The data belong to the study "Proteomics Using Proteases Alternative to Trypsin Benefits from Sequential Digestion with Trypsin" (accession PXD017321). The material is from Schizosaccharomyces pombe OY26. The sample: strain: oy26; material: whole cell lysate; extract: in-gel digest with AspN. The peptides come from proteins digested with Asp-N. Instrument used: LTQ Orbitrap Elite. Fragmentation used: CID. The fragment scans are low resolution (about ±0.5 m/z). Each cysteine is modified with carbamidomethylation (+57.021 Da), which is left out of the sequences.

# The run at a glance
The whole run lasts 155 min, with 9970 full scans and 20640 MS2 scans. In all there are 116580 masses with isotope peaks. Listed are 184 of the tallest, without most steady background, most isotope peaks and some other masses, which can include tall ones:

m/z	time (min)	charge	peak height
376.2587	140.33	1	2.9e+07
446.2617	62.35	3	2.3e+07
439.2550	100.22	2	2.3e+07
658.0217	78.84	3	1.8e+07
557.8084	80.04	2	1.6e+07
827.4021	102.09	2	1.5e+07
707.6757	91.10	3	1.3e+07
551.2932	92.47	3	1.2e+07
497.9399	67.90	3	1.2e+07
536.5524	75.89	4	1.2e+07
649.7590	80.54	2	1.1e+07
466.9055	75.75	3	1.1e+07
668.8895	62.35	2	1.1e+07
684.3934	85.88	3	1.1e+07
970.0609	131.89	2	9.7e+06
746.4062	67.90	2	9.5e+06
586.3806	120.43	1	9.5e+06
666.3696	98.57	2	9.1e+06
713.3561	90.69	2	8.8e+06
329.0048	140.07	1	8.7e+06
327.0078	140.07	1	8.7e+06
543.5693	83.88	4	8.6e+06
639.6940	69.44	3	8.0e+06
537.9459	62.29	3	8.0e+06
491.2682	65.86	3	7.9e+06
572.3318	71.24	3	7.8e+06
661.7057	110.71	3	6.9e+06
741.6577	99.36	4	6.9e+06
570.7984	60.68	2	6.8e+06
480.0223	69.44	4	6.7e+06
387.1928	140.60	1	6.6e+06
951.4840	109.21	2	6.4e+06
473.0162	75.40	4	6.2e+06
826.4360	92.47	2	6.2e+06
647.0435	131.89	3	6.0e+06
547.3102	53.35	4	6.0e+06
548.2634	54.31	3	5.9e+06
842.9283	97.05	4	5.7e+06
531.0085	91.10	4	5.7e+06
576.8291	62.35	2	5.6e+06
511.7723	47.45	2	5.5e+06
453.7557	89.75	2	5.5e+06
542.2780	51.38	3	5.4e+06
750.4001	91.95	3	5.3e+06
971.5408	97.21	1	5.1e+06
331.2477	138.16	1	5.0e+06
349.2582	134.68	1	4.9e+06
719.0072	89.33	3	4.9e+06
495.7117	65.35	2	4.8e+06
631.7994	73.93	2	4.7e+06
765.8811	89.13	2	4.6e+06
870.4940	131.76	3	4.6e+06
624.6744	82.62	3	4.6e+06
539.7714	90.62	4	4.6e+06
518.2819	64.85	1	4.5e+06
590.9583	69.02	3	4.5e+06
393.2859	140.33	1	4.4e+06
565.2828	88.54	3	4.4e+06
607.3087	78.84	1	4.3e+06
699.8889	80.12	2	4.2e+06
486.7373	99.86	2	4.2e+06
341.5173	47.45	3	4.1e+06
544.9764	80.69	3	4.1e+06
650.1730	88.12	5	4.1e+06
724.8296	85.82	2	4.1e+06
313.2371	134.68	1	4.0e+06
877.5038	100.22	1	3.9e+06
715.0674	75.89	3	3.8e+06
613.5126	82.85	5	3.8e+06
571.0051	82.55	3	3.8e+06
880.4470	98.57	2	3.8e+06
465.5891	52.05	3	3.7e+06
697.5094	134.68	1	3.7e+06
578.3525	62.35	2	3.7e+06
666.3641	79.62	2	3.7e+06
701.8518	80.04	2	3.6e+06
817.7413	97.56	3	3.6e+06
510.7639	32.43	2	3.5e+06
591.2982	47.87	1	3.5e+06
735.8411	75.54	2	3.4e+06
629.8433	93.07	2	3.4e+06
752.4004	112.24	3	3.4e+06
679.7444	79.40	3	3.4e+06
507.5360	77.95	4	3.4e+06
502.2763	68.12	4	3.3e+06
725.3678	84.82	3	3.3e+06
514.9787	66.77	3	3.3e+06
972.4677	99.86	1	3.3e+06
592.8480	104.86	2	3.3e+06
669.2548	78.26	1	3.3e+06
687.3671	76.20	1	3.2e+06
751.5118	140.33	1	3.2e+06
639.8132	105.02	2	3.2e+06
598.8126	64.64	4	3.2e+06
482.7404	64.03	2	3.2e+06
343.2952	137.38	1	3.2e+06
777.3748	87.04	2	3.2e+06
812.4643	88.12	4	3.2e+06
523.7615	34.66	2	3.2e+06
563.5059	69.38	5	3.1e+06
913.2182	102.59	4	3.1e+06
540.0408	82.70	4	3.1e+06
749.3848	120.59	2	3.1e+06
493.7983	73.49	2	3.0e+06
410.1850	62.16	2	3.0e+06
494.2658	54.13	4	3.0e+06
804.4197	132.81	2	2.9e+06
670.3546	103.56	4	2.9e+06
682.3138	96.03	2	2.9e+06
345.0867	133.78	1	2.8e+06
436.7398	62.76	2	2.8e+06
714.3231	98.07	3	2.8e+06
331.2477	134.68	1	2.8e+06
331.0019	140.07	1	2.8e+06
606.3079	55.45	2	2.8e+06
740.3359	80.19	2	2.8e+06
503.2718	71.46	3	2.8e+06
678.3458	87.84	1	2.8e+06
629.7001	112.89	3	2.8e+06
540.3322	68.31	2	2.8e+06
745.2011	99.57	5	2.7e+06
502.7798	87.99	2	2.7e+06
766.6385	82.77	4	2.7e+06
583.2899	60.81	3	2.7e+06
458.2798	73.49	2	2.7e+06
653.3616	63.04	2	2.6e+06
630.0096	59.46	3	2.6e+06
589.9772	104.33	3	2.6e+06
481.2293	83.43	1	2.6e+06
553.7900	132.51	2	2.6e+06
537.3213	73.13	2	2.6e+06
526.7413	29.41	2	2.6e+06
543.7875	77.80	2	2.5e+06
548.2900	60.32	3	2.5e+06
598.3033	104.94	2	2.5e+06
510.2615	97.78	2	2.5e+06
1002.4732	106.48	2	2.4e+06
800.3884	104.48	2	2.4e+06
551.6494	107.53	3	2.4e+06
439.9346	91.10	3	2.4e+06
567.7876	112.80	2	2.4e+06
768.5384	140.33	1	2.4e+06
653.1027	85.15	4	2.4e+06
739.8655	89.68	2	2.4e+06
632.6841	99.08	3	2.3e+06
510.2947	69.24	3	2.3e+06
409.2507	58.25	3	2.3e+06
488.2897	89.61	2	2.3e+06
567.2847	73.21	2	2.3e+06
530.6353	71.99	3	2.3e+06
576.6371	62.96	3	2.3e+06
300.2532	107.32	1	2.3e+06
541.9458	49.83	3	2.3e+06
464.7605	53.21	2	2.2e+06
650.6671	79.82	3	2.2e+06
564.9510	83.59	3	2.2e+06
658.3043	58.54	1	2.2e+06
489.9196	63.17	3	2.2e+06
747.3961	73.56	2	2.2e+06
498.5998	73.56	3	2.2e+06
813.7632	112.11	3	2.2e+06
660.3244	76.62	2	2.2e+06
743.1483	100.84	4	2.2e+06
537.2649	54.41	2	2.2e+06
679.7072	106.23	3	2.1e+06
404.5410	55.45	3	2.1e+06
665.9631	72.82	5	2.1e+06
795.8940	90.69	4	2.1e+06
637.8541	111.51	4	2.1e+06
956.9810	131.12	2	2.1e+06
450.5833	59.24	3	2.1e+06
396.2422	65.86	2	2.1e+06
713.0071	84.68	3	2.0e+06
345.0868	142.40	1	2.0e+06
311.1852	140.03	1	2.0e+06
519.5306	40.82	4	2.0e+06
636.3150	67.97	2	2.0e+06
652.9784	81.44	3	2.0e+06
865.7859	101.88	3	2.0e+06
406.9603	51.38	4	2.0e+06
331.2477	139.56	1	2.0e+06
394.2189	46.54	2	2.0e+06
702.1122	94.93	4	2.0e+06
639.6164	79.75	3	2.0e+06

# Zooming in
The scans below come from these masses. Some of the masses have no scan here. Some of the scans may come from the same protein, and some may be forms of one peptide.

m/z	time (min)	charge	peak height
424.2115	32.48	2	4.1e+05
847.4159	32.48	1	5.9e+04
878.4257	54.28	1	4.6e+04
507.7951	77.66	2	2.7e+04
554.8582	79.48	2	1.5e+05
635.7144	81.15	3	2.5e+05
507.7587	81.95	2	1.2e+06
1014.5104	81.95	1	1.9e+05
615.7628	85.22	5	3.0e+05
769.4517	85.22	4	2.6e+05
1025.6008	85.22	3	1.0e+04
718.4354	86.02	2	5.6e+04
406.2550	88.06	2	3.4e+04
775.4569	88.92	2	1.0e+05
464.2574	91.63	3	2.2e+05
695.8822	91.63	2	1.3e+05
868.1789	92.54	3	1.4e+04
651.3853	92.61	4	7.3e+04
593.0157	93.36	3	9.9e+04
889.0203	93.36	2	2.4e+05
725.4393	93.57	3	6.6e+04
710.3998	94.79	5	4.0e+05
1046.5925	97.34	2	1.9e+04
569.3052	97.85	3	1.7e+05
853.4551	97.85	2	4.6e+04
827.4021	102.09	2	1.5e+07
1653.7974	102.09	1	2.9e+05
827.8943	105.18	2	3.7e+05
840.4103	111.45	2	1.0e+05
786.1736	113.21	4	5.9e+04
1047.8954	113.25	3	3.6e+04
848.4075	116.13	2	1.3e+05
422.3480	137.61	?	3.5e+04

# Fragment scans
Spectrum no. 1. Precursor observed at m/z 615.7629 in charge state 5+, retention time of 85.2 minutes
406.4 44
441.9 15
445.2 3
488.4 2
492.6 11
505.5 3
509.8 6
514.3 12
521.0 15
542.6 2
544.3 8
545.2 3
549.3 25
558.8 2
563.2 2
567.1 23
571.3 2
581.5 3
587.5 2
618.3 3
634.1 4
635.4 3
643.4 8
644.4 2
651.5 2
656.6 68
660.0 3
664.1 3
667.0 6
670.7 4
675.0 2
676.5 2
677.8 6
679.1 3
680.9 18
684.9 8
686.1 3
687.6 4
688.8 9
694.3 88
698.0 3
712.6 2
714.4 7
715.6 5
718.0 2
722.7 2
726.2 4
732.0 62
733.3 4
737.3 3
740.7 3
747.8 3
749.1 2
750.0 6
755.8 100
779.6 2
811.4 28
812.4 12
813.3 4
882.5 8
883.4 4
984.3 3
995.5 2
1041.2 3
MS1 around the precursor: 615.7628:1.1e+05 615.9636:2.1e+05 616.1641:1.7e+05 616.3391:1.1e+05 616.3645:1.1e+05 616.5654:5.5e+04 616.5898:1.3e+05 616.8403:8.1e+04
Candidate sequences: {"DKTKWGGKGVLKAVGNVNNIIAPAVVKANL": "90%"}
Fragment assignments: y5+ (544.3) | y6+ (643.4) | y7+ (714.4) | y8+ (811.4) | y8++ (406.4) | y9+ (882.5) | y9++ (441.9) | y10+ (995.5) | b19+++ (656.6) | b20+++ (694.3) | b21+++ (732.0) | b22+++ (755.8) | y5+ M+1 (545.2) | y6+ M+1 (644.4) | y8+ M+1 (812.4)

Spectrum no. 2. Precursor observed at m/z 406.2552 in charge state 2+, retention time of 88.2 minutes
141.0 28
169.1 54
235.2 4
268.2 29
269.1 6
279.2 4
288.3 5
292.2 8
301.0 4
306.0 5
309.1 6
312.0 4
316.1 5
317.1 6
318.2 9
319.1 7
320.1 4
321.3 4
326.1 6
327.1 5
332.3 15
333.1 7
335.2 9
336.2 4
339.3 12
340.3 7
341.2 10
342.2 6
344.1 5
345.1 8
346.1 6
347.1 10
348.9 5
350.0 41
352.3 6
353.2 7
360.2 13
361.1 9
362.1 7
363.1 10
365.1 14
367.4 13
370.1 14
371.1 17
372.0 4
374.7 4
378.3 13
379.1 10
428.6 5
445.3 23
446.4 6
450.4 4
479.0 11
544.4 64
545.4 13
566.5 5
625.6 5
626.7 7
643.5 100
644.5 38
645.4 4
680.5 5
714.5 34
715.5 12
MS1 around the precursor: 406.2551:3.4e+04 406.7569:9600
Compared with scan 1, the neutral mass is about 2263.28 Da lighter. Recurring here: scan 1's y5+, y6+ and y7+.
Candidate sequences: {"PAVVKANL": "99%"}
Fragment assignments: y4+ (445.3) | y5+ (544.4) | y6+ (643.5) | y7+ (714.5) | b2+ (169.1) | b3+ (268.2) | b4+ (367.4) | b6+ (566.5) | b7+ (680.5) | a4+ (339.3) | y4+ M+1 (446.4) | y5+ M+1 (545.4) | y6+ M+1 (644.5) | y7+ M+1 (715.5)

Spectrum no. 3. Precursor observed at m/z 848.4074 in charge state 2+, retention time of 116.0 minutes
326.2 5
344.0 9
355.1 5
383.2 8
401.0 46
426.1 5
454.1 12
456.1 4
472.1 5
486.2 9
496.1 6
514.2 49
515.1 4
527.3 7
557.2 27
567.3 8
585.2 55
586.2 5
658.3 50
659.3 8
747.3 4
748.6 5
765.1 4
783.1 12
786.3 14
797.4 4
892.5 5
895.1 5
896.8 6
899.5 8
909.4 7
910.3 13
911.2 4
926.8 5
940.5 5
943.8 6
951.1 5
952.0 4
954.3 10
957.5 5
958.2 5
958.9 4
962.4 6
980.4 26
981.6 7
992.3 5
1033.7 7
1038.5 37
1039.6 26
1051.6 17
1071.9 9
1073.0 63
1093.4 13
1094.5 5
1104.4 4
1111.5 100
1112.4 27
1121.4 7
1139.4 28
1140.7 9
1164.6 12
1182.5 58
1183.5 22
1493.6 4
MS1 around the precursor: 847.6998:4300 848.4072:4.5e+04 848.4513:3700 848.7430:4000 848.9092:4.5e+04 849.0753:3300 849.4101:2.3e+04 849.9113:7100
Candidate sequences: {"[Acetyl]-DEGGIAPDLQTPQEAL": "85%", "something else": "15%"}
Fragment assignments: y5+ (557.2) | y6+ (658.3) | y7+ (786.3) | y8+ (899.5) | y10+ (1111.5) | y11+ (1182.5) | b3+ (344.0) | b4+ (401.0) | b5+ (514.2) | b6+ (585.2) | b8+ (797.4) | b9+ (910.3) | b10+ (1038.5) | b11+ (1139.4) | b14+ (1493.6) | y11-H2O+ (1164.6) | b3-H2O+ (326.2) | b5-H2O+ (496.1) | b6-H2O+ (567.3) | b9-H2O+ (892.5) | b11-H2O+ (1121.4) | a5+ (486.2) | b5+ M+1 (515.1) | b6+ M+1 (586.2) | y6+ M+1 (659.3) | b9+ M+1 (911.2) | b10+ M+1 (1039.6) | y10+ M+1 (1112.4) | y11+ M+1 (1183.5)

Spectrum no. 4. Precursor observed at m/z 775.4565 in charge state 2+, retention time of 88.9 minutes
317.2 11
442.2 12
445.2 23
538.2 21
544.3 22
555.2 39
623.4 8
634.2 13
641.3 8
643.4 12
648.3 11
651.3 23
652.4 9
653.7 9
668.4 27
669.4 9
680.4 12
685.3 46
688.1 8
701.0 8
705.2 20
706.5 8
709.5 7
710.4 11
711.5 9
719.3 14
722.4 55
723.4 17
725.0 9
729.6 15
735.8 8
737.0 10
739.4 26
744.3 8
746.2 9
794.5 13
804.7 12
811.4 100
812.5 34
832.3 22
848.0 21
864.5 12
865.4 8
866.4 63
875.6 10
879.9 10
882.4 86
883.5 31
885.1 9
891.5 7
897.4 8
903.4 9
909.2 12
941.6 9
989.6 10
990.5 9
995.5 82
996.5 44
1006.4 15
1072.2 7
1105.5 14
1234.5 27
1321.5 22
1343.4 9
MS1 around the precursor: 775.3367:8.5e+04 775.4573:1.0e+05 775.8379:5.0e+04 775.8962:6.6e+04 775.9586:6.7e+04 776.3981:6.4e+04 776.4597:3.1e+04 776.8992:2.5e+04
Relative to scan 2, the neutral mass is about 738.40 Da heavier. Recurring here: scan 2's y4+, y5+ and y6+. Shifted by that mass: scan 2's b3+ to 1006.4 (b10+ here), b4+ to 1105.5 (b11+ here).
Candidate sequences: {"NVNNIIAPAVVKANL": "99%"}
Fragment assignments: y3+ (317.2) | y4+ (445.2) | y5+ (544.3) | y6+ (643.4) | y8+ (811.4) | y9+ (882.4) | y10+ (995.5) | b4+ (442.2) | b5+ (555.2) | b6+ (668.4) | b7+ (739.4) | b10+ (1006.4) | b11+ (1105.5) | y9-H2O+ (864.5) | b5-NH3+ (538.2) | b6-NH3+ (651.3) | b6-NH3+ M+1 (652.4) | b6+ M+1 (669.4) | y8+ M+1 (812.5) | y9+ M+1 (883.5) | y10+ M+1 (996.5)

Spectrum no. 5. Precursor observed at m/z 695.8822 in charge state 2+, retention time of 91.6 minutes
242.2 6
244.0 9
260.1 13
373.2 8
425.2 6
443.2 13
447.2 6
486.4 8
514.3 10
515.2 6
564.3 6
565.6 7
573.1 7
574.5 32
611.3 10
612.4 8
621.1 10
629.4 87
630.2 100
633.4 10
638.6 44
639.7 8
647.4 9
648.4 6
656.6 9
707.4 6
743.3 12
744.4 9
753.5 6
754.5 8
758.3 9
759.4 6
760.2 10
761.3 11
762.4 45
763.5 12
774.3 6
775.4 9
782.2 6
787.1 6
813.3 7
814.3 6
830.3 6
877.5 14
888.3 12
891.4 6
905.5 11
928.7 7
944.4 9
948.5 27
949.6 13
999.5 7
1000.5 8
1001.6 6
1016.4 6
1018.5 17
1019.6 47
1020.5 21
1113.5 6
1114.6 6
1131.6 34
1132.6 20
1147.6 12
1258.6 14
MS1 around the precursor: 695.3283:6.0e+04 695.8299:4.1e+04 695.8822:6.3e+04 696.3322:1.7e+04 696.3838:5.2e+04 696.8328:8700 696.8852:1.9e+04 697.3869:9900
Candidate sequences: {"DQKAADEFLLKL": "99%"}
Fragment assignments: y2+ (260.1) | y3+ (373.2) | y4+ (486.4) | y5+ (633.4) | y6+ (762.4) | y7+ (877.5) | y8+ (948.5) | y9+ (1019.6) | y10+ (1147.6) | y10++ (574.5) | y11++ (638.6) | b2+ (244.0) | b4+ (443.2) | b5+ (514.3) | b6+ (629.4) | b7+ (758.3) | b8+ (905.5) | b9+ (1018.5) | b10+ (1131.6) | b11++ (630.2) | y2-H2O+ (242.2) | b4-H2O+ (425.2) | b6-H2O+ (611.3) | b8-NH3+ (888.3) | b9-H2O+ (1000.5) | b10-H2O+ (1113.5) | b10-NH3+ (1114.6) | b7+ M+1 (759.4) | y6+ M+1 (763.5) | y8+ M+1 (949.6) | y9+ M+1 (1020.5) | b10+ M+1 (1132.6)

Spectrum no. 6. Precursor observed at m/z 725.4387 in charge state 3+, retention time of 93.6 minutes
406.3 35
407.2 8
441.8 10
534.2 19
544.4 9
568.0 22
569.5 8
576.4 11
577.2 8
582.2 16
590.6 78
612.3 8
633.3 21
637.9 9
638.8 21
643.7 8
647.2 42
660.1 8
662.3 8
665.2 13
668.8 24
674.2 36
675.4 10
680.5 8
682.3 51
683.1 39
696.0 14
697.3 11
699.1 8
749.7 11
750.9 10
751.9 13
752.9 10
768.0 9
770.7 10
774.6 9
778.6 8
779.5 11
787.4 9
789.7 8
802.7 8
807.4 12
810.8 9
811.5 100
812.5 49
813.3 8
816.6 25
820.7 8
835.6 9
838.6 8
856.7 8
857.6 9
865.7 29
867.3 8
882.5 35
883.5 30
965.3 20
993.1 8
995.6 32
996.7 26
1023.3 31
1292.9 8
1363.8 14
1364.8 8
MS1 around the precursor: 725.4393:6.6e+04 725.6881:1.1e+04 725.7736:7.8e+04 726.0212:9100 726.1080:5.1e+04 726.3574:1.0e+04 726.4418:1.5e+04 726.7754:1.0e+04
Compared with scan 4, the neutral mass is about 624.40 Da heavier. Shared peaks include that scan's y5+, y8+, y9+ and y10+. Moved by the same mass: scan 4's b6+ to 1292.9 (b13+ here), b7+ to 1363.8 (b14+ here).
Candidate sequences: {"GVLKAVGNVNNIIAPAVVKANL": "99%"}
Fragment assignments: y5+ (544.4) | y8+ (811.5) | y8++ (406.3) | y9+ (882.5) | y9++ (441.8) | y10+ (995.6) | y12++ (612.3) | y13++ (668.8) | b9+ (838.6) | b12++ (590.6) | b13+ (1292.9) | b13++ (647.2) | b14+ (1363.8) | b14++ (682.3) | b18++ (865.7) | b20++ (965.3) | b18-H2O++ (856.7) | y8+ M+1 (812.5) | y10+ M+1 (996.7) | b14+ M+1 (1364.8)

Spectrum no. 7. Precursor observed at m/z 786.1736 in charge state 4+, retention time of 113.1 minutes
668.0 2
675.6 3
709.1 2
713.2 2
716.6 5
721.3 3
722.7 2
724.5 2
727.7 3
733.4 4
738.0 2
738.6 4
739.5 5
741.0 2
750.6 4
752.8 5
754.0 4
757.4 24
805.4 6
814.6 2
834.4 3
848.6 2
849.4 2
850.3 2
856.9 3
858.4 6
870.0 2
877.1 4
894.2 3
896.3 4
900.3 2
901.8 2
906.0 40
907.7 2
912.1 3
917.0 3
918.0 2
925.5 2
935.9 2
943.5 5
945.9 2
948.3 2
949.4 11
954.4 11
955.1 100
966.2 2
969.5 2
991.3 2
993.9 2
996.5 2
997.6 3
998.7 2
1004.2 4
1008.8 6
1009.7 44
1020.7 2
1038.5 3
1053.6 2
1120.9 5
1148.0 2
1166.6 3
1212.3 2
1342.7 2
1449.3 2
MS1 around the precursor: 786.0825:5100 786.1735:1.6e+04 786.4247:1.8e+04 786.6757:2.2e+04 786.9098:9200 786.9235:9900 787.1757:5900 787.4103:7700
Candidate sequences: {"DLIVEAINKAGYEGKIKIGLDVASSEFYV": "90%"}
Fragment assignments: y18++ (1009.7) | b9+ (996.5) | b27+++ (954.4)

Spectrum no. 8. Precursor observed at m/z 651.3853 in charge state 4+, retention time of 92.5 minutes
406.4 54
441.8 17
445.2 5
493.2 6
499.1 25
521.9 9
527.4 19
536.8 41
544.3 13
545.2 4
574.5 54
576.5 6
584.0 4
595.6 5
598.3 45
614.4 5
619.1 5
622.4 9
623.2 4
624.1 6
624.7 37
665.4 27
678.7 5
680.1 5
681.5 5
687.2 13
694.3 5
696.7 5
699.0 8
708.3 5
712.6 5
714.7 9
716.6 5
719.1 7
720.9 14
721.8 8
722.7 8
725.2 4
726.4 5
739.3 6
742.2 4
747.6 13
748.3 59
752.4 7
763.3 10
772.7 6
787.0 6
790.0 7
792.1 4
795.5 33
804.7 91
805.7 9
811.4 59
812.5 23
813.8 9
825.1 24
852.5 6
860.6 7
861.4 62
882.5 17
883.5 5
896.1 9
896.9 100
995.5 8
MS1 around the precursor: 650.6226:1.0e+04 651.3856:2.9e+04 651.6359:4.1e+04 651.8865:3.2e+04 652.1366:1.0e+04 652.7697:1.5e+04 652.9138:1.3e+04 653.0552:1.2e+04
Compared with scan 6, this peptide measures about 428.22 Da heavier. The peaks in common include scan 6's y5+, y8+, y8++, y9+, y9++ and y10+. Moved by the same mass, divided by the ion's charge: that scan's b12++ to 804.7 (b16++ here), b13++ to 861.4 (b17++ here), b14++ to 896.9 (b18++ here).
Candidate sequences: {"WGGKGVLKAVGNVNNIIAPAVVKANL": "99%"}
Fragment assignments: y4+ (445.2) | y5+ (544.3) | y8+ (811.4) | y8++ (406.4) | y9+ (882.5) | y9++ (441.8) | y10+ (995.5) | b15++ (748.3) | b16++ (804.7) | b16+++ (536.8) | b17++ (861.4) | b17+++ (574.5) | b18++ (896.9) | b18+++ (598.3) | b21+++ (687.2) | b10++ or b15+++ (499.1) | b11++ or y5-NH3+ (527.4) | y5+ M+1 (545.2) | y8+ M+1 (812.5) | y9+ M+1 (883.5)

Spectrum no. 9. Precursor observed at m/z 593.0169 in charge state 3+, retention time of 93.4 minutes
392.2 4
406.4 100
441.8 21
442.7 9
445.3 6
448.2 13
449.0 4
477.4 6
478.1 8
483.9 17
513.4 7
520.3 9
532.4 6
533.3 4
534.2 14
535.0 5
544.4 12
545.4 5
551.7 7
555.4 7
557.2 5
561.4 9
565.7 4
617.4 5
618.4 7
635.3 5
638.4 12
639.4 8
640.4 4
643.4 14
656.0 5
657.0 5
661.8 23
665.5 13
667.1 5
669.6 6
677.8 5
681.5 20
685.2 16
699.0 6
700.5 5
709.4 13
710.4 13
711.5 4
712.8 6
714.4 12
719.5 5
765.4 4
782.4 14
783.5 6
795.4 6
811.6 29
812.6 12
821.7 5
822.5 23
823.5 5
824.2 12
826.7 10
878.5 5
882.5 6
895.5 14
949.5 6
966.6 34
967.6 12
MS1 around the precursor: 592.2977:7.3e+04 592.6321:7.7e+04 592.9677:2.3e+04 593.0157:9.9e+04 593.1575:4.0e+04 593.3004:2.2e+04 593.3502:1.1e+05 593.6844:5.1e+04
Against scan 4, this peptide measures about 227.13 Da heavier. The peaks in common include that scan's y4+, y5+, y6+, y8+ and y9+. Moved by the same mass: that scan's b5+ to 782.4 (b8+ here), b6+ to 895.5 (b9+ here), b7+ to 966.6 (b10+ here).
Candidate sequences: {"AVGNVNNIIAPAVVKANL": "99%"}
Fragment assignments: y4+ (445.3) | y5+ (544.4) | y6+ (643.4) | y7+ (714.4) | y8+ (811.6) | y8++ (406.4) | y9+ (882.5) | y9++ (441.8) | b8+ (782.4) | b9+ (895.5) | b9++ (448.2) | b10+ (966.6) | b10++ (483.9) | b13++ (617.4) | b8-NH3+ (765.4) | y5+ M+1 (545.4) | b8+ M+1 (783.5) | y8+ M+1 (812.6) | b10+ M+1 (967.6)

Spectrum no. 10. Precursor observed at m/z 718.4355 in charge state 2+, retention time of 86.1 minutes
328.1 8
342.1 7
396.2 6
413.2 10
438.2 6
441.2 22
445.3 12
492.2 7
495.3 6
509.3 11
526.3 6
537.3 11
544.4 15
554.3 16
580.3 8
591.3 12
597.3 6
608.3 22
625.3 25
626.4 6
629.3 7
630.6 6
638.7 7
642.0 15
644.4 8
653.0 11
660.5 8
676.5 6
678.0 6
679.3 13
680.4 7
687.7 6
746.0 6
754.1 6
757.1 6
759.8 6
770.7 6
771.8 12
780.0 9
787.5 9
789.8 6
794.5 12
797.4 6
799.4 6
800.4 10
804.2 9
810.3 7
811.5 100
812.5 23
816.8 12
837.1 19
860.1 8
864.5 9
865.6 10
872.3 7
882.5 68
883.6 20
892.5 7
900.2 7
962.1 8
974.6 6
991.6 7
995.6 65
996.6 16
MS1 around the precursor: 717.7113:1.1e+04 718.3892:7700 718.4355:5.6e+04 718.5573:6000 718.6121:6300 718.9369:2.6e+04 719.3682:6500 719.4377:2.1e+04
Compared with scan 4, the neutral mass is about 114.04 Da lighter. The peaks in common include scan 4's y4+, y5+, y8+, y9+ and y10+. Moved by the same mass: scan 4's b4+ to 328.1 (b3+ here), b5+ to 441.2 (b4+ here), b6+ to 554.3 (b5+ here), b7+ to 625.3 (b6+ here), b10+ to 892.5 (b9+ here).
Candidate sequences: {"VNNIIAPAVVKANL": "99%"}
Fragment assignments: y4+ (445.3) | y5+ (544.4) | y8+ (811.5) | y9+ (882.5) | y10+ (995.6) | b3+ (328.1) | b4+ (441.2) | b5+ (554.3) | b6+ (625.3) | b9+ (892.5) | b10+ (991.6) | b13++ (653.0) | b5-NH3+ (537.3) | b6-NH3+ (608.3) | b10-NH3+ (974.6) | a4+ (413.2) | y8+ M+1 (812.5) | y9+ M+1 (883.6) | y10+ M+1 (996.6)

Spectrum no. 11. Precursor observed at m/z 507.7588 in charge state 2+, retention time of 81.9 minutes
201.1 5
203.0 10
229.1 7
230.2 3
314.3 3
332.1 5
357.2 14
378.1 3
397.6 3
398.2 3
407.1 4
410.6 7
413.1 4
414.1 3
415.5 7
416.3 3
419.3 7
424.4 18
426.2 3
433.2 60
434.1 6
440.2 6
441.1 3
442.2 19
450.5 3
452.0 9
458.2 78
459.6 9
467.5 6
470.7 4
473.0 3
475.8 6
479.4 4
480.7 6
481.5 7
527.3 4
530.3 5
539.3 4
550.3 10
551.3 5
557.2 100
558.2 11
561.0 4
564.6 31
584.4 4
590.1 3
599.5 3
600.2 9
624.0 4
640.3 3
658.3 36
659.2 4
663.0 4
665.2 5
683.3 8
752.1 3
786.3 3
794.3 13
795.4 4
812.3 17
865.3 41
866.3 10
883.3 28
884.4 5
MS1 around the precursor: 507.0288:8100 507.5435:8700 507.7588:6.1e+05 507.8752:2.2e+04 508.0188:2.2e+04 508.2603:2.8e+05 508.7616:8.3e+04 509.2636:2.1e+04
Against scan 3, this peptide measures about 681.30 Da lighter. Recurring here: scan 3's y5+, y6+ and y7+. Moved by the same mass: scan 3's b9+ to 229.1 (b2+ here), b10+ to 357.2 (b3+ here), b11+ to 458.2 (b4+ here), b14+ to 812.3 (b7+ here).
Candidate sequences: {"DLQTPQEAL": "99%"}
Fragment assignments: y2+ (203.0) | y3+ (332.1) | y5+ (557.2) | y6+ (658.3) | y7+ (786.3) | b2+ (229.1) | b3+ (357.2) | b4+ (458.2) | b6+ (683.3) | b7+ (812.3) | b8+ (883.3) | y4-H2O+ (442.2) | y6-H2O+ (640.3) | b4-H2O+ (440.2) | b6-H2O+ (665.2) | b7-H2O+ (794.3) | b8-H2O+ (865.3) | a2+ (201.1) | y5+ M+1 (558.2) | y6+ M+1 (659.2) | b8+ M+1 (884.4)

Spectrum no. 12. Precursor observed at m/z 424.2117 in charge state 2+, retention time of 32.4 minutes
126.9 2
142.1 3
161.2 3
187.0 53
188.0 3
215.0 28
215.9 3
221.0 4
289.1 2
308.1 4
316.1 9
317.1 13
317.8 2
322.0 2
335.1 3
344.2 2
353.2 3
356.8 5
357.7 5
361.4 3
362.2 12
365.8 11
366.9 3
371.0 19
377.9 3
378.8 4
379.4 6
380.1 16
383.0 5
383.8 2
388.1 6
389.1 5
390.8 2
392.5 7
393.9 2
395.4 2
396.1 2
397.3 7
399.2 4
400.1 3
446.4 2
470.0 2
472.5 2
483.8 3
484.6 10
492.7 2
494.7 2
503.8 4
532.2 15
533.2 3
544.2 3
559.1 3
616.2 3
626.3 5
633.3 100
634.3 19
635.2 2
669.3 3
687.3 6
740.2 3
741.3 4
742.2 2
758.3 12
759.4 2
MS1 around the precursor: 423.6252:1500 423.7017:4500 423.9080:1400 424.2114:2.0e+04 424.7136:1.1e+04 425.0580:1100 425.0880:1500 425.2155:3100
Candidate sequences: {"DVTDQKAA": "99%"}
Fragment assignments: y2+ (161.2) | y3+ (289.1) | y5+ (532.2) | y6+ (633.3) | y6++ (317.1) | b2+ (215.0) | b3+ (316.1) | b5+ (559.1) | b6+ (687.3) | b7+ (758.3) | b7++ (380.1) | y6-NH3+ (616.2) | b6-H2O+ (669.3) | b7-H2O+ (740.2) | b7-NH3+ (741.3) | a2+ (187.0) | y5+ M+1 (533.2) | y6+ M+1 (634.3) | b7-NH3+ M+1 (742.2) | b7+ M+1 (759.4)

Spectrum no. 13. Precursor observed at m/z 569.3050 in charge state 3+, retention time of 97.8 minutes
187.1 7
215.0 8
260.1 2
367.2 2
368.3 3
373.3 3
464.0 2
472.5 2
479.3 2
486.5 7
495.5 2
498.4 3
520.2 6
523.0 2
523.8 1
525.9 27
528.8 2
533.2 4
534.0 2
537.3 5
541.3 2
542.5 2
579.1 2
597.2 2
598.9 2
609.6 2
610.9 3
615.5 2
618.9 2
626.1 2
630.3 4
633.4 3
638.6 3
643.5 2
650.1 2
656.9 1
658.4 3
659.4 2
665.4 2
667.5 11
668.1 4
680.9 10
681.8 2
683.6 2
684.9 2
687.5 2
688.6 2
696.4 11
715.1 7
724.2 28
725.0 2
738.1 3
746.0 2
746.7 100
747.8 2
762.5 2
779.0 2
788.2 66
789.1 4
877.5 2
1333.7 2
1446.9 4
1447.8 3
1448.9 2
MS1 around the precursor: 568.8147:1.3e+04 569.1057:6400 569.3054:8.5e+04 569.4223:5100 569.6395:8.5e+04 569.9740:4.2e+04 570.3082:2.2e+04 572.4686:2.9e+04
Relative to scan 5, the neutral mass is about 315.14 Da heavier. The peaks in common include scan 5's y3+, y4+, y5+, y6+, y7+ and y11++. Moved by the same mass, divided by the ion's charge: that scan's b10+ to 1446.9 (b13+ here), b11++ to 788.2 (b14++ here).
Candidate sequences: {"DVTDQKAADEFLLKL": "99%"}
Fragment assignments: y3+ (373.3) | y4+ (486.5) | y5+ (633.4) | y6+ (762.5) | y7+ (877.5) | y11++ (638.6) | y12++ (696.4) | y13++ (746.7) | b2+ (215.0) | b10++ (537.3) | b11++ (610.9) | b12++ (667.5) | b13+ (1446.9) | b13++ (724.2) | b14++ (788.2) | b14+++ (525.9) | y5-H2O+ (615.5) | b12-H2O++ (658.4) | b14-H2O++ (779.0) | b13+ M+1 (1447.8)

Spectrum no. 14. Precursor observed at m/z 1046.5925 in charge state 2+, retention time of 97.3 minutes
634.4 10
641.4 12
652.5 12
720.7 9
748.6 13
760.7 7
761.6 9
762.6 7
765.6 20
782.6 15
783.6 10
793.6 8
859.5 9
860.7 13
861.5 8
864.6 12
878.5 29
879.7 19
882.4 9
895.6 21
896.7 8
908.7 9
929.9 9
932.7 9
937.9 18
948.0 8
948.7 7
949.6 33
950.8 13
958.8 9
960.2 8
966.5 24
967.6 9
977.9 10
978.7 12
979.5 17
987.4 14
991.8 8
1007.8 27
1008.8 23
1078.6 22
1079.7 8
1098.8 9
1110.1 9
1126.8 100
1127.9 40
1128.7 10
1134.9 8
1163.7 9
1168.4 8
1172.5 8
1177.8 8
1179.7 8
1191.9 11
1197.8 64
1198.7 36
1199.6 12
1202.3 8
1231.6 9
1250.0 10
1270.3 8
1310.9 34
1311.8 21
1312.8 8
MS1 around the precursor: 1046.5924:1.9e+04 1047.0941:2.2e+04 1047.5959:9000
Against scan 9, the neutral mass is about 315.14 Da heavier. Recurring here: scan 9's b8+ and b9+. Shifted by that mass: that scan's y5+ to 859.5 (y8+ here), y6+ to 958.8 (y9+ here), y8+ to 1126.8 (y11+ here), y9+ to 1197.8 (y12+ here).
Candidate sequences: {"AVGNVNNIIAPAVVKANLDVT": "99%"}
Fragment assignments: y8+ (859.5) | y9+ (958.8) | y11+ (1126.8) | y12+ (1197.8) | y13+ (1310.9) | b8+ (782.6) | b9+ (895.6) | b12+ (1134.9) | y12-H2O+ (1179.7) | b7-NH3+ (652.5) | b9-NH3+ (878.5) | b10-H2O+ (948.7) | b10-NH3+ (949.6) | a7+ (641.4) | b9-NH3+ M+1 (879.7) | b9+ M+1 (896.7) | b10-NH3+ M+1 (950.8) | y11+ M+1 (1127.9) | y12+ M+1 (1198.7) | y13+ M+1 (1311.8)

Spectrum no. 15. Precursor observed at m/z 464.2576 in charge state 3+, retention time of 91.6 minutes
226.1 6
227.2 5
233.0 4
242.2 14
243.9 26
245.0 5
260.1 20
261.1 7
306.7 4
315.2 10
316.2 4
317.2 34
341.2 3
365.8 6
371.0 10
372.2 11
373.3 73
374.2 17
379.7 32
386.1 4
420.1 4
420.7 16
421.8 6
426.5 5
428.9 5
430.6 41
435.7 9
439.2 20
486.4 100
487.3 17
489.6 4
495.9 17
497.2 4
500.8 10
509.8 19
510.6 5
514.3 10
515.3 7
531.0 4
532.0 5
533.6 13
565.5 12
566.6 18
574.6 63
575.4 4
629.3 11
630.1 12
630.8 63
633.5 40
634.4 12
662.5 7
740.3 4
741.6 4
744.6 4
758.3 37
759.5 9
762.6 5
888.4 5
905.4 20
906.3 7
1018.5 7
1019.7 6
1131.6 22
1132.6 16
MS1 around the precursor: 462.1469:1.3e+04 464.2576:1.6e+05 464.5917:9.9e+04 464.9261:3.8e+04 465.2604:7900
The same neutral mass as scan 5, at another charge and at about the same time. Recurring here: that scan's b9+, b10+, y2+, y3+, y4+, y5+, y6+ and y10++.
Candidate sequences: {"DQKAADEFLLKL": "99%"}
Fragment assignments: y2+ (260.1) | y3+ (373.3) | y4+ (486.4) | y4++ (243.9) | y5+ (633.5) | y5++ (317.2) | y6+ (762.6) | y7++ (439.2) | y10++ (574.6) | b3+ (372.2) | b5+ (514.3) | b6+ (629.3) | b6++ (315.2) | b7+ (758.3) | b7++ (379.7) | b8+ (905.4) | b9+ (1018.5) | b9++ (509.8) | b10+ (1131.6) | b10++ (566.6) | b11++ (630.8) | b11+++ (420.7) | y2-H2O+ (242.2) | y10-H2O++ (565.5) | b2-H2O+ (226.1) | b5-NH3+ (497.2) | b7-H2O+ (740.3) | b8-NH3+ (888.4) | b9-H2O++ (500.8) | y3+ M+1 (374.2) | y4+ M+1 (487.3) | y5+ M+1 (634.4) | b7+ M+1 (759.5) | b8+ M+1 (906.3) | b10+ M+1 (1132.6)

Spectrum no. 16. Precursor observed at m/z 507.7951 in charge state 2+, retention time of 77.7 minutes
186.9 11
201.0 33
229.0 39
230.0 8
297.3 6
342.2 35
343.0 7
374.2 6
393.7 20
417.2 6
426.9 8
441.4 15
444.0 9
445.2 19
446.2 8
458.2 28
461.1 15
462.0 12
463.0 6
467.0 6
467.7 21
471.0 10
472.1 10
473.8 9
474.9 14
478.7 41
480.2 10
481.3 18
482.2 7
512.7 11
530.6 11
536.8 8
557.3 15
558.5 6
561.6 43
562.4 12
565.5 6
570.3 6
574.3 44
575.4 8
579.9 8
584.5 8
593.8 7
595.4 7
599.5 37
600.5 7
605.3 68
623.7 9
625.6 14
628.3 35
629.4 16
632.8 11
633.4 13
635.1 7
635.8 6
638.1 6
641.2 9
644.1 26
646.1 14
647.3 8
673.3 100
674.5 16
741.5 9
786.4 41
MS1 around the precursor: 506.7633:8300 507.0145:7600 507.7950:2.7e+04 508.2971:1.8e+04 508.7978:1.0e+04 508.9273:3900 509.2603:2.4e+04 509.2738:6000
Candidate sequences: {"DLIVEAINK": "99%"}
Fragment assignments: y3+ (374.2) | y4+ (445.2) | y5+ (574.3) | y6+ (673.3) | y7+ (786.4) | y7++ (393.7) | b2+ (229.0) | b3+ (342.2) | b5+ (570.3) | b6+ (641.2) | y5-NH3+ (557.3) | a2+ (201.0) | y4+ M+1 (446.2) | y5+ M+1 (575.4) | y6+ M+1 (674.5)

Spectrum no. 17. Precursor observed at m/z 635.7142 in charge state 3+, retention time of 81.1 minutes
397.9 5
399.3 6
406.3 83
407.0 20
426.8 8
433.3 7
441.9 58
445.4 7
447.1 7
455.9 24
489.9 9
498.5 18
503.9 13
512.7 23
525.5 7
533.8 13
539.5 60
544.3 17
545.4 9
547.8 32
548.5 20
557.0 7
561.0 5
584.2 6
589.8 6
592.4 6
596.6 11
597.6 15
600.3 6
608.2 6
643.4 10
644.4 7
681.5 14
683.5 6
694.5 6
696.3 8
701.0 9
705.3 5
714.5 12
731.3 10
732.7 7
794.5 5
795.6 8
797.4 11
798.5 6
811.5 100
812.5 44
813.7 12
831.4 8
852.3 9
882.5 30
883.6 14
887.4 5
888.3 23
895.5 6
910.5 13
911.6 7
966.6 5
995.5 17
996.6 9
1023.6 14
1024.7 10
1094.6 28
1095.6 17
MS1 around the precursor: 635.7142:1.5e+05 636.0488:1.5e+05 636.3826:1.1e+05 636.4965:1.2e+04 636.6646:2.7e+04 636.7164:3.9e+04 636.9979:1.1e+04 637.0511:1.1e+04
Against scan 9, this peptide measures about 128.09 Da heavier. Shared peaks include scan 9's y4+, y5+, y6+, y7+, y8+, y8++, y9+ and y9++. Moved by the same mass, divided by the ion's charge: that scan's b8+ to 910.5 (b9+ here), b9+ to 1023.6 (b10+ here), b10+ to 1094.6 (b11+ here), b10++ to 547.8 (b11++ here), b13++ to 681.5 (b14++ here).
Candidate sequences: {"KAVGNVNNIIAPAVVKANL": "99%"}
Fragment assignments: y4+ (445.4) | y5+ (544.3) | y6+ (643.4) | y7+ (714.5) | y8+ (811.5) | y8++ (406.3) | y9+ (882.5) | y9++ (441.9) | y10+ (995.5) | y10++ (498.5) | b7+ (683.5) | b8+ (797.4) | b8++ (399.3) | b9+ (910.5) | b9++ (455.9) | b10+ (1023.6) | b11+ (1094.6) | b11++ (547.8) | b12++ (596.6) | b14++ (681.5) | b18++ (887.4) | y8-NH3+ (794.5) | b8+ M+1 (798.5) | y8+ M+1 (812.5) | y9+ M+1 (883.6) | b9+ M+1 (911.6) | y10+ M+1 (996.6) | b10+ M+1 (1024.7) | b11+ M+1 (1095.6)

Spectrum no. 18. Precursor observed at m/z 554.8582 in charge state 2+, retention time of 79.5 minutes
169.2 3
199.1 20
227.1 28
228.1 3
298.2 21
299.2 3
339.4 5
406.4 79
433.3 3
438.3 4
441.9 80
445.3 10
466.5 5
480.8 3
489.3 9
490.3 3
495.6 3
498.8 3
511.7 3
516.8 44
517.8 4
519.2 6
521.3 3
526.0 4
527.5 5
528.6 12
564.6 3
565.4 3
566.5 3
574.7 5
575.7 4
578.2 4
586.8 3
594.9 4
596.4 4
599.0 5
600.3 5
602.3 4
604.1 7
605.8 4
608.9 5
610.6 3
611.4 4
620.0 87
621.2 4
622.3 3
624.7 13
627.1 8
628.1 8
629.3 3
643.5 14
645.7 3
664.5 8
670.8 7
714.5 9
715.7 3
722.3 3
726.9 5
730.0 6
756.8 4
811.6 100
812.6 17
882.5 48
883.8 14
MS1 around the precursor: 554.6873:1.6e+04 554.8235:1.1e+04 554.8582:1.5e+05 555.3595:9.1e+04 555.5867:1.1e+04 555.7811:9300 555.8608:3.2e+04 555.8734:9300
Relative to scan 2, this peptide measures about 297.21 Da heavier. The peaks in common include that scan's y4+, y6+ and y7+. Shifted by that mass: that scan's b2+ to 466.5 (b5+ here), b3+ to 565.4 (b6+ here), b4+ to 664.5 (b7+ here).
Candidate sequences: {"IIAPAVVKANL": "99%"}
Fragment assignments: y4+ (445.3) | y6+ (643.5) | y7+ (714.5) | y8+ (811.6) | y8++ (406.4) | y9+ (882.5) | y9++ (441.9) | b2+ (227.1) | b3+ (298.2) | b5+ (466.5) | b6+ (565.4) | b7+ (664.5) | b10++ (489.3) | a2+ (199.1) | y8+ M+1 (812.6)

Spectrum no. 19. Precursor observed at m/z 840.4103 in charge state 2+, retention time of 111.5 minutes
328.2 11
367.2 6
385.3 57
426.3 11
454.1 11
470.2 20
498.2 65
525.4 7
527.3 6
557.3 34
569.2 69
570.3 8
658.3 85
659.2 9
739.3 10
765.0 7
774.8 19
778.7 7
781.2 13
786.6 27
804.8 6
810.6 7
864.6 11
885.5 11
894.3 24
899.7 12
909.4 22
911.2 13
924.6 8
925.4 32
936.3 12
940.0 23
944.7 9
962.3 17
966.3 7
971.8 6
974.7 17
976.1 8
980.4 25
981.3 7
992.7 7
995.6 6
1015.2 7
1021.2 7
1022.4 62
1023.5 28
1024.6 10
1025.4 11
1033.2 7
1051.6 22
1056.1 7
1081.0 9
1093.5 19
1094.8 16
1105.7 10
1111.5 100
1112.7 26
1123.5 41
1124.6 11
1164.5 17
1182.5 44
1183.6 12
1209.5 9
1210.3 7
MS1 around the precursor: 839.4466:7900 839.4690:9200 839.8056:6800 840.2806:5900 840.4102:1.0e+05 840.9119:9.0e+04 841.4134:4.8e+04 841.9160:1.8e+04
Against scan 3, the neutral mass is about 15.99 Da lighter. Shared peaks include that scan's y5+, y6+, y10+ and y11+. Moved by the same mass: scan 3's b3+ to 328.2, b5+ to 498.2, b6+ to 569.2, b8+ to 781.2, b9+ to 894.3.
Candidate sequences: {"[Delta:H(2)C(2)]-DEGGIAPDLQTPQEAL": "90%"}
Fragment assignments: y5+ (557.3) | y6+ (658.3) | y10+ (1111.5) | y11+ (1182.5) | b3+ (328.2) | b5+ (498.2) | b6+ (569.2) | b8+ (781.2) | b9+ (894.3) | b10+ (1022.4) | b11+ (1123.5) | y10-H2O+ (1093.5) | y11-H2O+ (1164.5) | b4-H2O+ (367.2) | a5+ (470.2) | b4+ or y7-NH3++ (385.3) | b6+ M+1 (570.3) | y6+ M+1 (659.2) | b10+ M+1 (1023.5) | b11+ M+1 (1124.6) | y11+ M+1 (1183.6)

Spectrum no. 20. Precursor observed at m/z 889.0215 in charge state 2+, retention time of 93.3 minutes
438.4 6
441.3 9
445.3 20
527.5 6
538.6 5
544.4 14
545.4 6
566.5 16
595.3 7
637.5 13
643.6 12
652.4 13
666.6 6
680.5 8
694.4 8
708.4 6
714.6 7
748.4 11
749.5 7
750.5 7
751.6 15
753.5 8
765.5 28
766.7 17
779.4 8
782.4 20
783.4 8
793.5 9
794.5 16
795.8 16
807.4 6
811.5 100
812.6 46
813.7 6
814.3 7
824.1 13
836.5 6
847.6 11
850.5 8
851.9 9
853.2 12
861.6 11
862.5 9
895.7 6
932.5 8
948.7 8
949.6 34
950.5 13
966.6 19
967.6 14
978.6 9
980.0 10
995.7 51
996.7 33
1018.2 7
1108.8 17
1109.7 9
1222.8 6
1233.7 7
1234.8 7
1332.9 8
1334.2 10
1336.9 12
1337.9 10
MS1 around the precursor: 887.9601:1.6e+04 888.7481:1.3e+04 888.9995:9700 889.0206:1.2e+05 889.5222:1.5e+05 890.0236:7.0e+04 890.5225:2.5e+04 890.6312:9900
Same neutral mass as scan 9, in a different charge state and at about the same time. Shared peaks include scan 9's b8+, b9+, b10+, y4+, y5+, y7+ and y8+.
Candidate sequences: {"AVGNVNNIIAPAVVKANL": "99%"}
Fragment assignments: y4+ (445.3) | y5+ (544.4) | y7+ (714.6) | y8+ (811.5) | y10+ (995.7) | y11+ (1108.8) | y12+ (1222.8) | y13+ (1336.9) | b5+ (441.3) | b8+ (782.4) | b9+ (895.7) | b10+ (966.6) | b13+ (1233.7) | b14+ (1332.9) | y8-H2O+ (793.5) | y8-NH3+ (794.5) | y10-NH3+ (978.6) | b7-NH3+ (652.4) | b8-NH3+ (765.5) | b10-NH3+ (949.6) | y5+ M+1 (545.4) | b8-NH3+ M+1 (766.7) | b8+ M+1 (783.4) | y8+ M+1 (812.6) | b10-NH3+ M+1 (950.5) | b10+ M+1 (967.6) | y10+ M+1 (996.7) | y11+ M+1 (1109.7) | y13+ M+1 (1337.9)

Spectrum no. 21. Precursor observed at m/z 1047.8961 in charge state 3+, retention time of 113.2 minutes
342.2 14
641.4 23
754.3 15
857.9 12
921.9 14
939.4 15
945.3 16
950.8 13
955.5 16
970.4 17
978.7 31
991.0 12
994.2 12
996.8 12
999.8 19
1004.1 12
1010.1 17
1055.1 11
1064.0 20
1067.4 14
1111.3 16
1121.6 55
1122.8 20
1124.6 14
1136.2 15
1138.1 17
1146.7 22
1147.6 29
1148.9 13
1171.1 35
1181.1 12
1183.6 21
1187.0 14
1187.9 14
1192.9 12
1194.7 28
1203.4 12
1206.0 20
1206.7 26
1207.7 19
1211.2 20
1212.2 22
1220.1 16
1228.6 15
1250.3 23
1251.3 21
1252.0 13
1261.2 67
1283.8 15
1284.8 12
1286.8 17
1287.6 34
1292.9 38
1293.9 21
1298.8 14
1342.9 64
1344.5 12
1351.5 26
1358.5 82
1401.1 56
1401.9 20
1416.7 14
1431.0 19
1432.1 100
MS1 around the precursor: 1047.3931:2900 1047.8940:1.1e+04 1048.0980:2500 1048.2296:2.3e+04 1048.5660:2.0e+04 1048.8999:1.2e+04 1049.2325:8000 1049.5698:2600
Candidate sequences: {"DLIVEAINKAGYEGKIKIGLDVASSEFYV": "99%"}
Fragment assignments: y21++ (1138.1) | y22++ (1194.7) | y24++ (1286.8) | y25++ (1351.5) | y26++ (1401.1) | b3+ (342.2) | b6+ (641.4) | b7+ (754.3) | b9+ (996.8) | b10+ (1067.4) | b11+ (1124.6) | b12+ (1287.6) | b13+ (1416.7) | b16++ (857.9) | b17++ (921.9) | b18++ (978.7) | b20++ (1064.0) | b21++ (1121.6) | b22++ (1171.1) | b25++ (1292.9)

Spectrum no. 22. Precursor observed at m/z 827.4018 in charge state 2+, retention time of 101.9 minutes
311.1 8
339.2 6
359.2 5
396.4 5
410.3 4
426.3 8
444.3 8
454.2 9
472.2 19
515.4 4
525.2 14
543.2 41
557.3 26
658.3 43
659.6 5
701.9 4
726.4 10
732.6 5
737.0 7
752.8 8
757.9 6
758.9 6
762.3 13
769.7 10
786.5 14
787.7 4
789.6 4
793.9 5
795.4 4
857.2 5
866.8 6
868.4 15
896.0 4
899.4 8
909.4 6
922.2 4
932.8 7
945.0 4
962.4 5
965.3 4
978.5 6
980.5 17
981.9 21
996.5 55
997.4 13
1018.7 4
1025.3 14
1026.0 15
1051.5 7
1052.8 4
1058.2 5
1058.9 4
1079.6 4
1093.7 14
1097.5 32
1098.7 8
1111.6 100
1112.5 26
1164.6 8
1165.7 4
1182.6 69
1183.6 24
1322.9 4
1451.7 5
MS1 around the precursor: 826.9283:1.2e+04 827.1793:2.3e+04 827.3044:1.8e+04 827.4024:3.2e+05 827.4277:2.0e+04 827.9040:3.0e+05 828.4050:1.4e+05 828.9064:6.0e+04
Relative to scan 19, this peptide measures about 26.02 Da lighter. The peaks in common include that scan's y5+, y6+, y10+ and y11+. Moved by the same mass: that scan's b5+ to 472.2, b6+ to 543.2, b9+ to 868.4, b10+ to 996.5, b11+ to 1097.5.
Candidate sequences: {"DEGGIAPDLQTPQEAL": "99%"}
Fragment assignments: y5+ (557.3) | y6+ (658.3) | y7+ (786.5) | y8+ (899.4) | y10+ (1111.6) | y11+ (1182.6) | b4+ (359.2) | b5+ (472.2) | b6+ (543.2) | b9+ (868.4) | b10+ (996.5) | b11+ (1097.5) | b14+ (1451.7) | y11-H2O+ (1164.6) | b5-H2O+ (454.2) | b6-H2O+ (525.2) | b10-H2O+ (978.5) | b11-H2O+ (1079.6) | a5+ (444.3) | b10+ M+1 (997.4) | y10+ M+1 (1112.5) | y11-H2O+ M+1 (1165.7) | y11+ M+1 (1183.6)

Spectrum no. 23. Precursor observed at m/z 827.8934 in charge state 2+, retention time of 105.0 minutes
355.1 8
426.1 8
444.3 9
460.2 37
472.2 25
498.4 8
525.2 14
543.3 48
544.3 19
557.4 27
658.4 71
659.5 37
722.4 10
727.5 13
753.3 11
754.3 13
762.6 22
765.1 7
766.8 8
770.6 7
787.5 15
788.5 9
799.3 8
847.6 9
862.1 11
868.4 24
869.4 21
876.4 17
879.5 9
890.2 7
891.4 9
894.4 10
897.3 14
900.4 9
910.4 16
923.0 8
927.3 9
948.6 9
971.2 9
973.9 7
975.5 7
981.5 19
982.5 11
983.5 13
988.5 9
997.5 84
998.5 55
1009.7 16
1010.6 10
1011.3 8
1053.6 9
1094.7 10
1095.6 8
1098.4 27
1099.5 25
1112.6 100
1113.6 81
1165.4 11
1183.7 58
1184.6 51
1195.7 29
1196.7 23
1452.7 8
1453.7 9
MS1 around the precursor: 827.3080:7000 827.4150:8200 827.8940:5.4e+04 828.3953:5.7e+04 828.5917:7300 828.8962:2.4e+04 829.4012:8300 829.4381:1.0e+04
Against scan 22, the neutral mass is about 0.98 Da heavier. The peaks in common include that scan's b5+, b6+, b9+, y5+ and y6+.
Candidate sequences: {"DEGGIAPDLQ[Deamidated]TPQEAL": "99%"}
Fragment assignments: y4+ (460.2) | y5+ (557.4) | y6+ (658.4) | y7+ (787.5) | y8+ (900.4) | y10+ (1112.6) | y11+ (1183.7) | b5+ (472.2) | b6+ (543.3) | b9+ (868.4) | b10+ (997.5) | b11+ (1098.4) | b12+ (1195.7) | b14+ (1452.7) | b6-H2O+ (525.2) | a5+ (444.3) | b6+ M+1 (544.3) | y6+ M+1 (659.5) | y7+ M+1 (788.5) | b10+ M+1 (998.5) | y10+ M+1 (1113.6) | y11+ M+1 (1184.6) | b12+ M+1 (1196.7) | b14+ M+1 (1453.7)

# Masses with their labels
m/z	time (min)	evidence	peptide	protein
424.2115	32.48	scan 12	DVTDQKAA	eno101
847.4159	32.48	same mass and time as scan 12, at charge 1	DVTDQKAA	eno101
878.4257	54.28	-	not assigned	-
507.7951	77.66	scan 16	DLIVEAINK	eno101
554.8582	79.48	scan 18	IIAPAVVKANL	eno101
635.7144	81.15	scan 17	KAVGNVNNIIAPAVVKANL	eno101
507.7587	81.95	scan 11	DLQTPQEAL	eno101
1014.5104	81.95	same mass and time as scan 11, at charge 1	DLQTPQEAL	eno101
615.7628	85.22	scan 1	DKTKWGGKGVLKAVGNVNNIIAPAVVKANL	eno101
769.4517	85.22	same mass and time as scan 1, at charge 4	DKTKWGGKGVLKAVGNVNNIIAPAVVKANL	eno101
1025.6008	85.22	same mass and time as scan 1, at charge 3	DKTKWGGKGVLKAVGNVNNIIAPAVVKANL	eno101
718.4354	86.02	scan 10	VNNIIAPAVVKANL	eno101
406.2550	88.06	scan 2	PAVVKANL	eno101
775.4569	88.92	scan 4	NVNNIIAPAVVKANL	eno101
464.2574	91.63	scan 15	DQKAADEFLLKL	eno101
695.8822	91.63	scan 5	DQKAADEFLLKL	eno101
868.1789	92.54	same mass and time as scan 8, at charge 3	WGGKGVLKAVGNVNNIIAPAVVKANL	eno101
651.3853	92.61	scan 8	WGGKGVLKAVGNVNNIIAPAVVKANL	eno101
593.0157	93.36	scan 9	AVGNVNNIIAPAVVKANL	eno101
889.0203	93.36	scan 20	AVGNVNNIIAPAVVKANL	eno101
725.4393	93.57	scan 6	GVLKAVGNVNNIIAPAVVKANL	eno101
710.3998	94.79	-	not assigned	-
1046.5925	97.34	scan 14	AVGNVNNIIAPAVVKANLDVT	eno101
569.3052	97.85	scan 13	DVTDQKAADEFLLKL	eno101
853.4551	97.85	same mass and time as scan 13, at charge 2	DVTDQKAADEFLLKL	eno101
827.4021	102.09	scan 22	DEGGIAPDLQTPQEAL	eno101
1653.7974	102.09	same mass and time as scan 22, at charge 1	DEGGIAPDLQTPQEAL	eno101
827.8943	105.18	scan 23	DEGGIAPDLQ[Deamidated]TPQEAL	eno101
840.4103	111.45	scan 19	[Delta:H(2)C(2)]-DEGGIAPDLQTPQEAL	eno101
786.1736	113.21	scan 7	DLIVEAINKAGYEGKIKIGLDVASSEFYV	eno101
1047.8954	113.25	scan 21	DLIVEAINKAGYEGKIKIGLDVASSEFYV	eno101
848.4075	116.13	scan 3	[Acetyl]-DEGGIAPDLQTPQEAL	eno101
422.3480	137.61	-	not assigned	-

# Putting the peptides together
- Scans 1, 2, 3, 4, 5, 6, 7, 8, 9, 10, 11, 12, 13, 14, 15, 16, 17, 18, 19, 20, 21, 22 and 23: 17 peptides of Enolase 1-1 (eno101, P40370). These scans cover residues 53-97 and 210-254 of its 439 residues.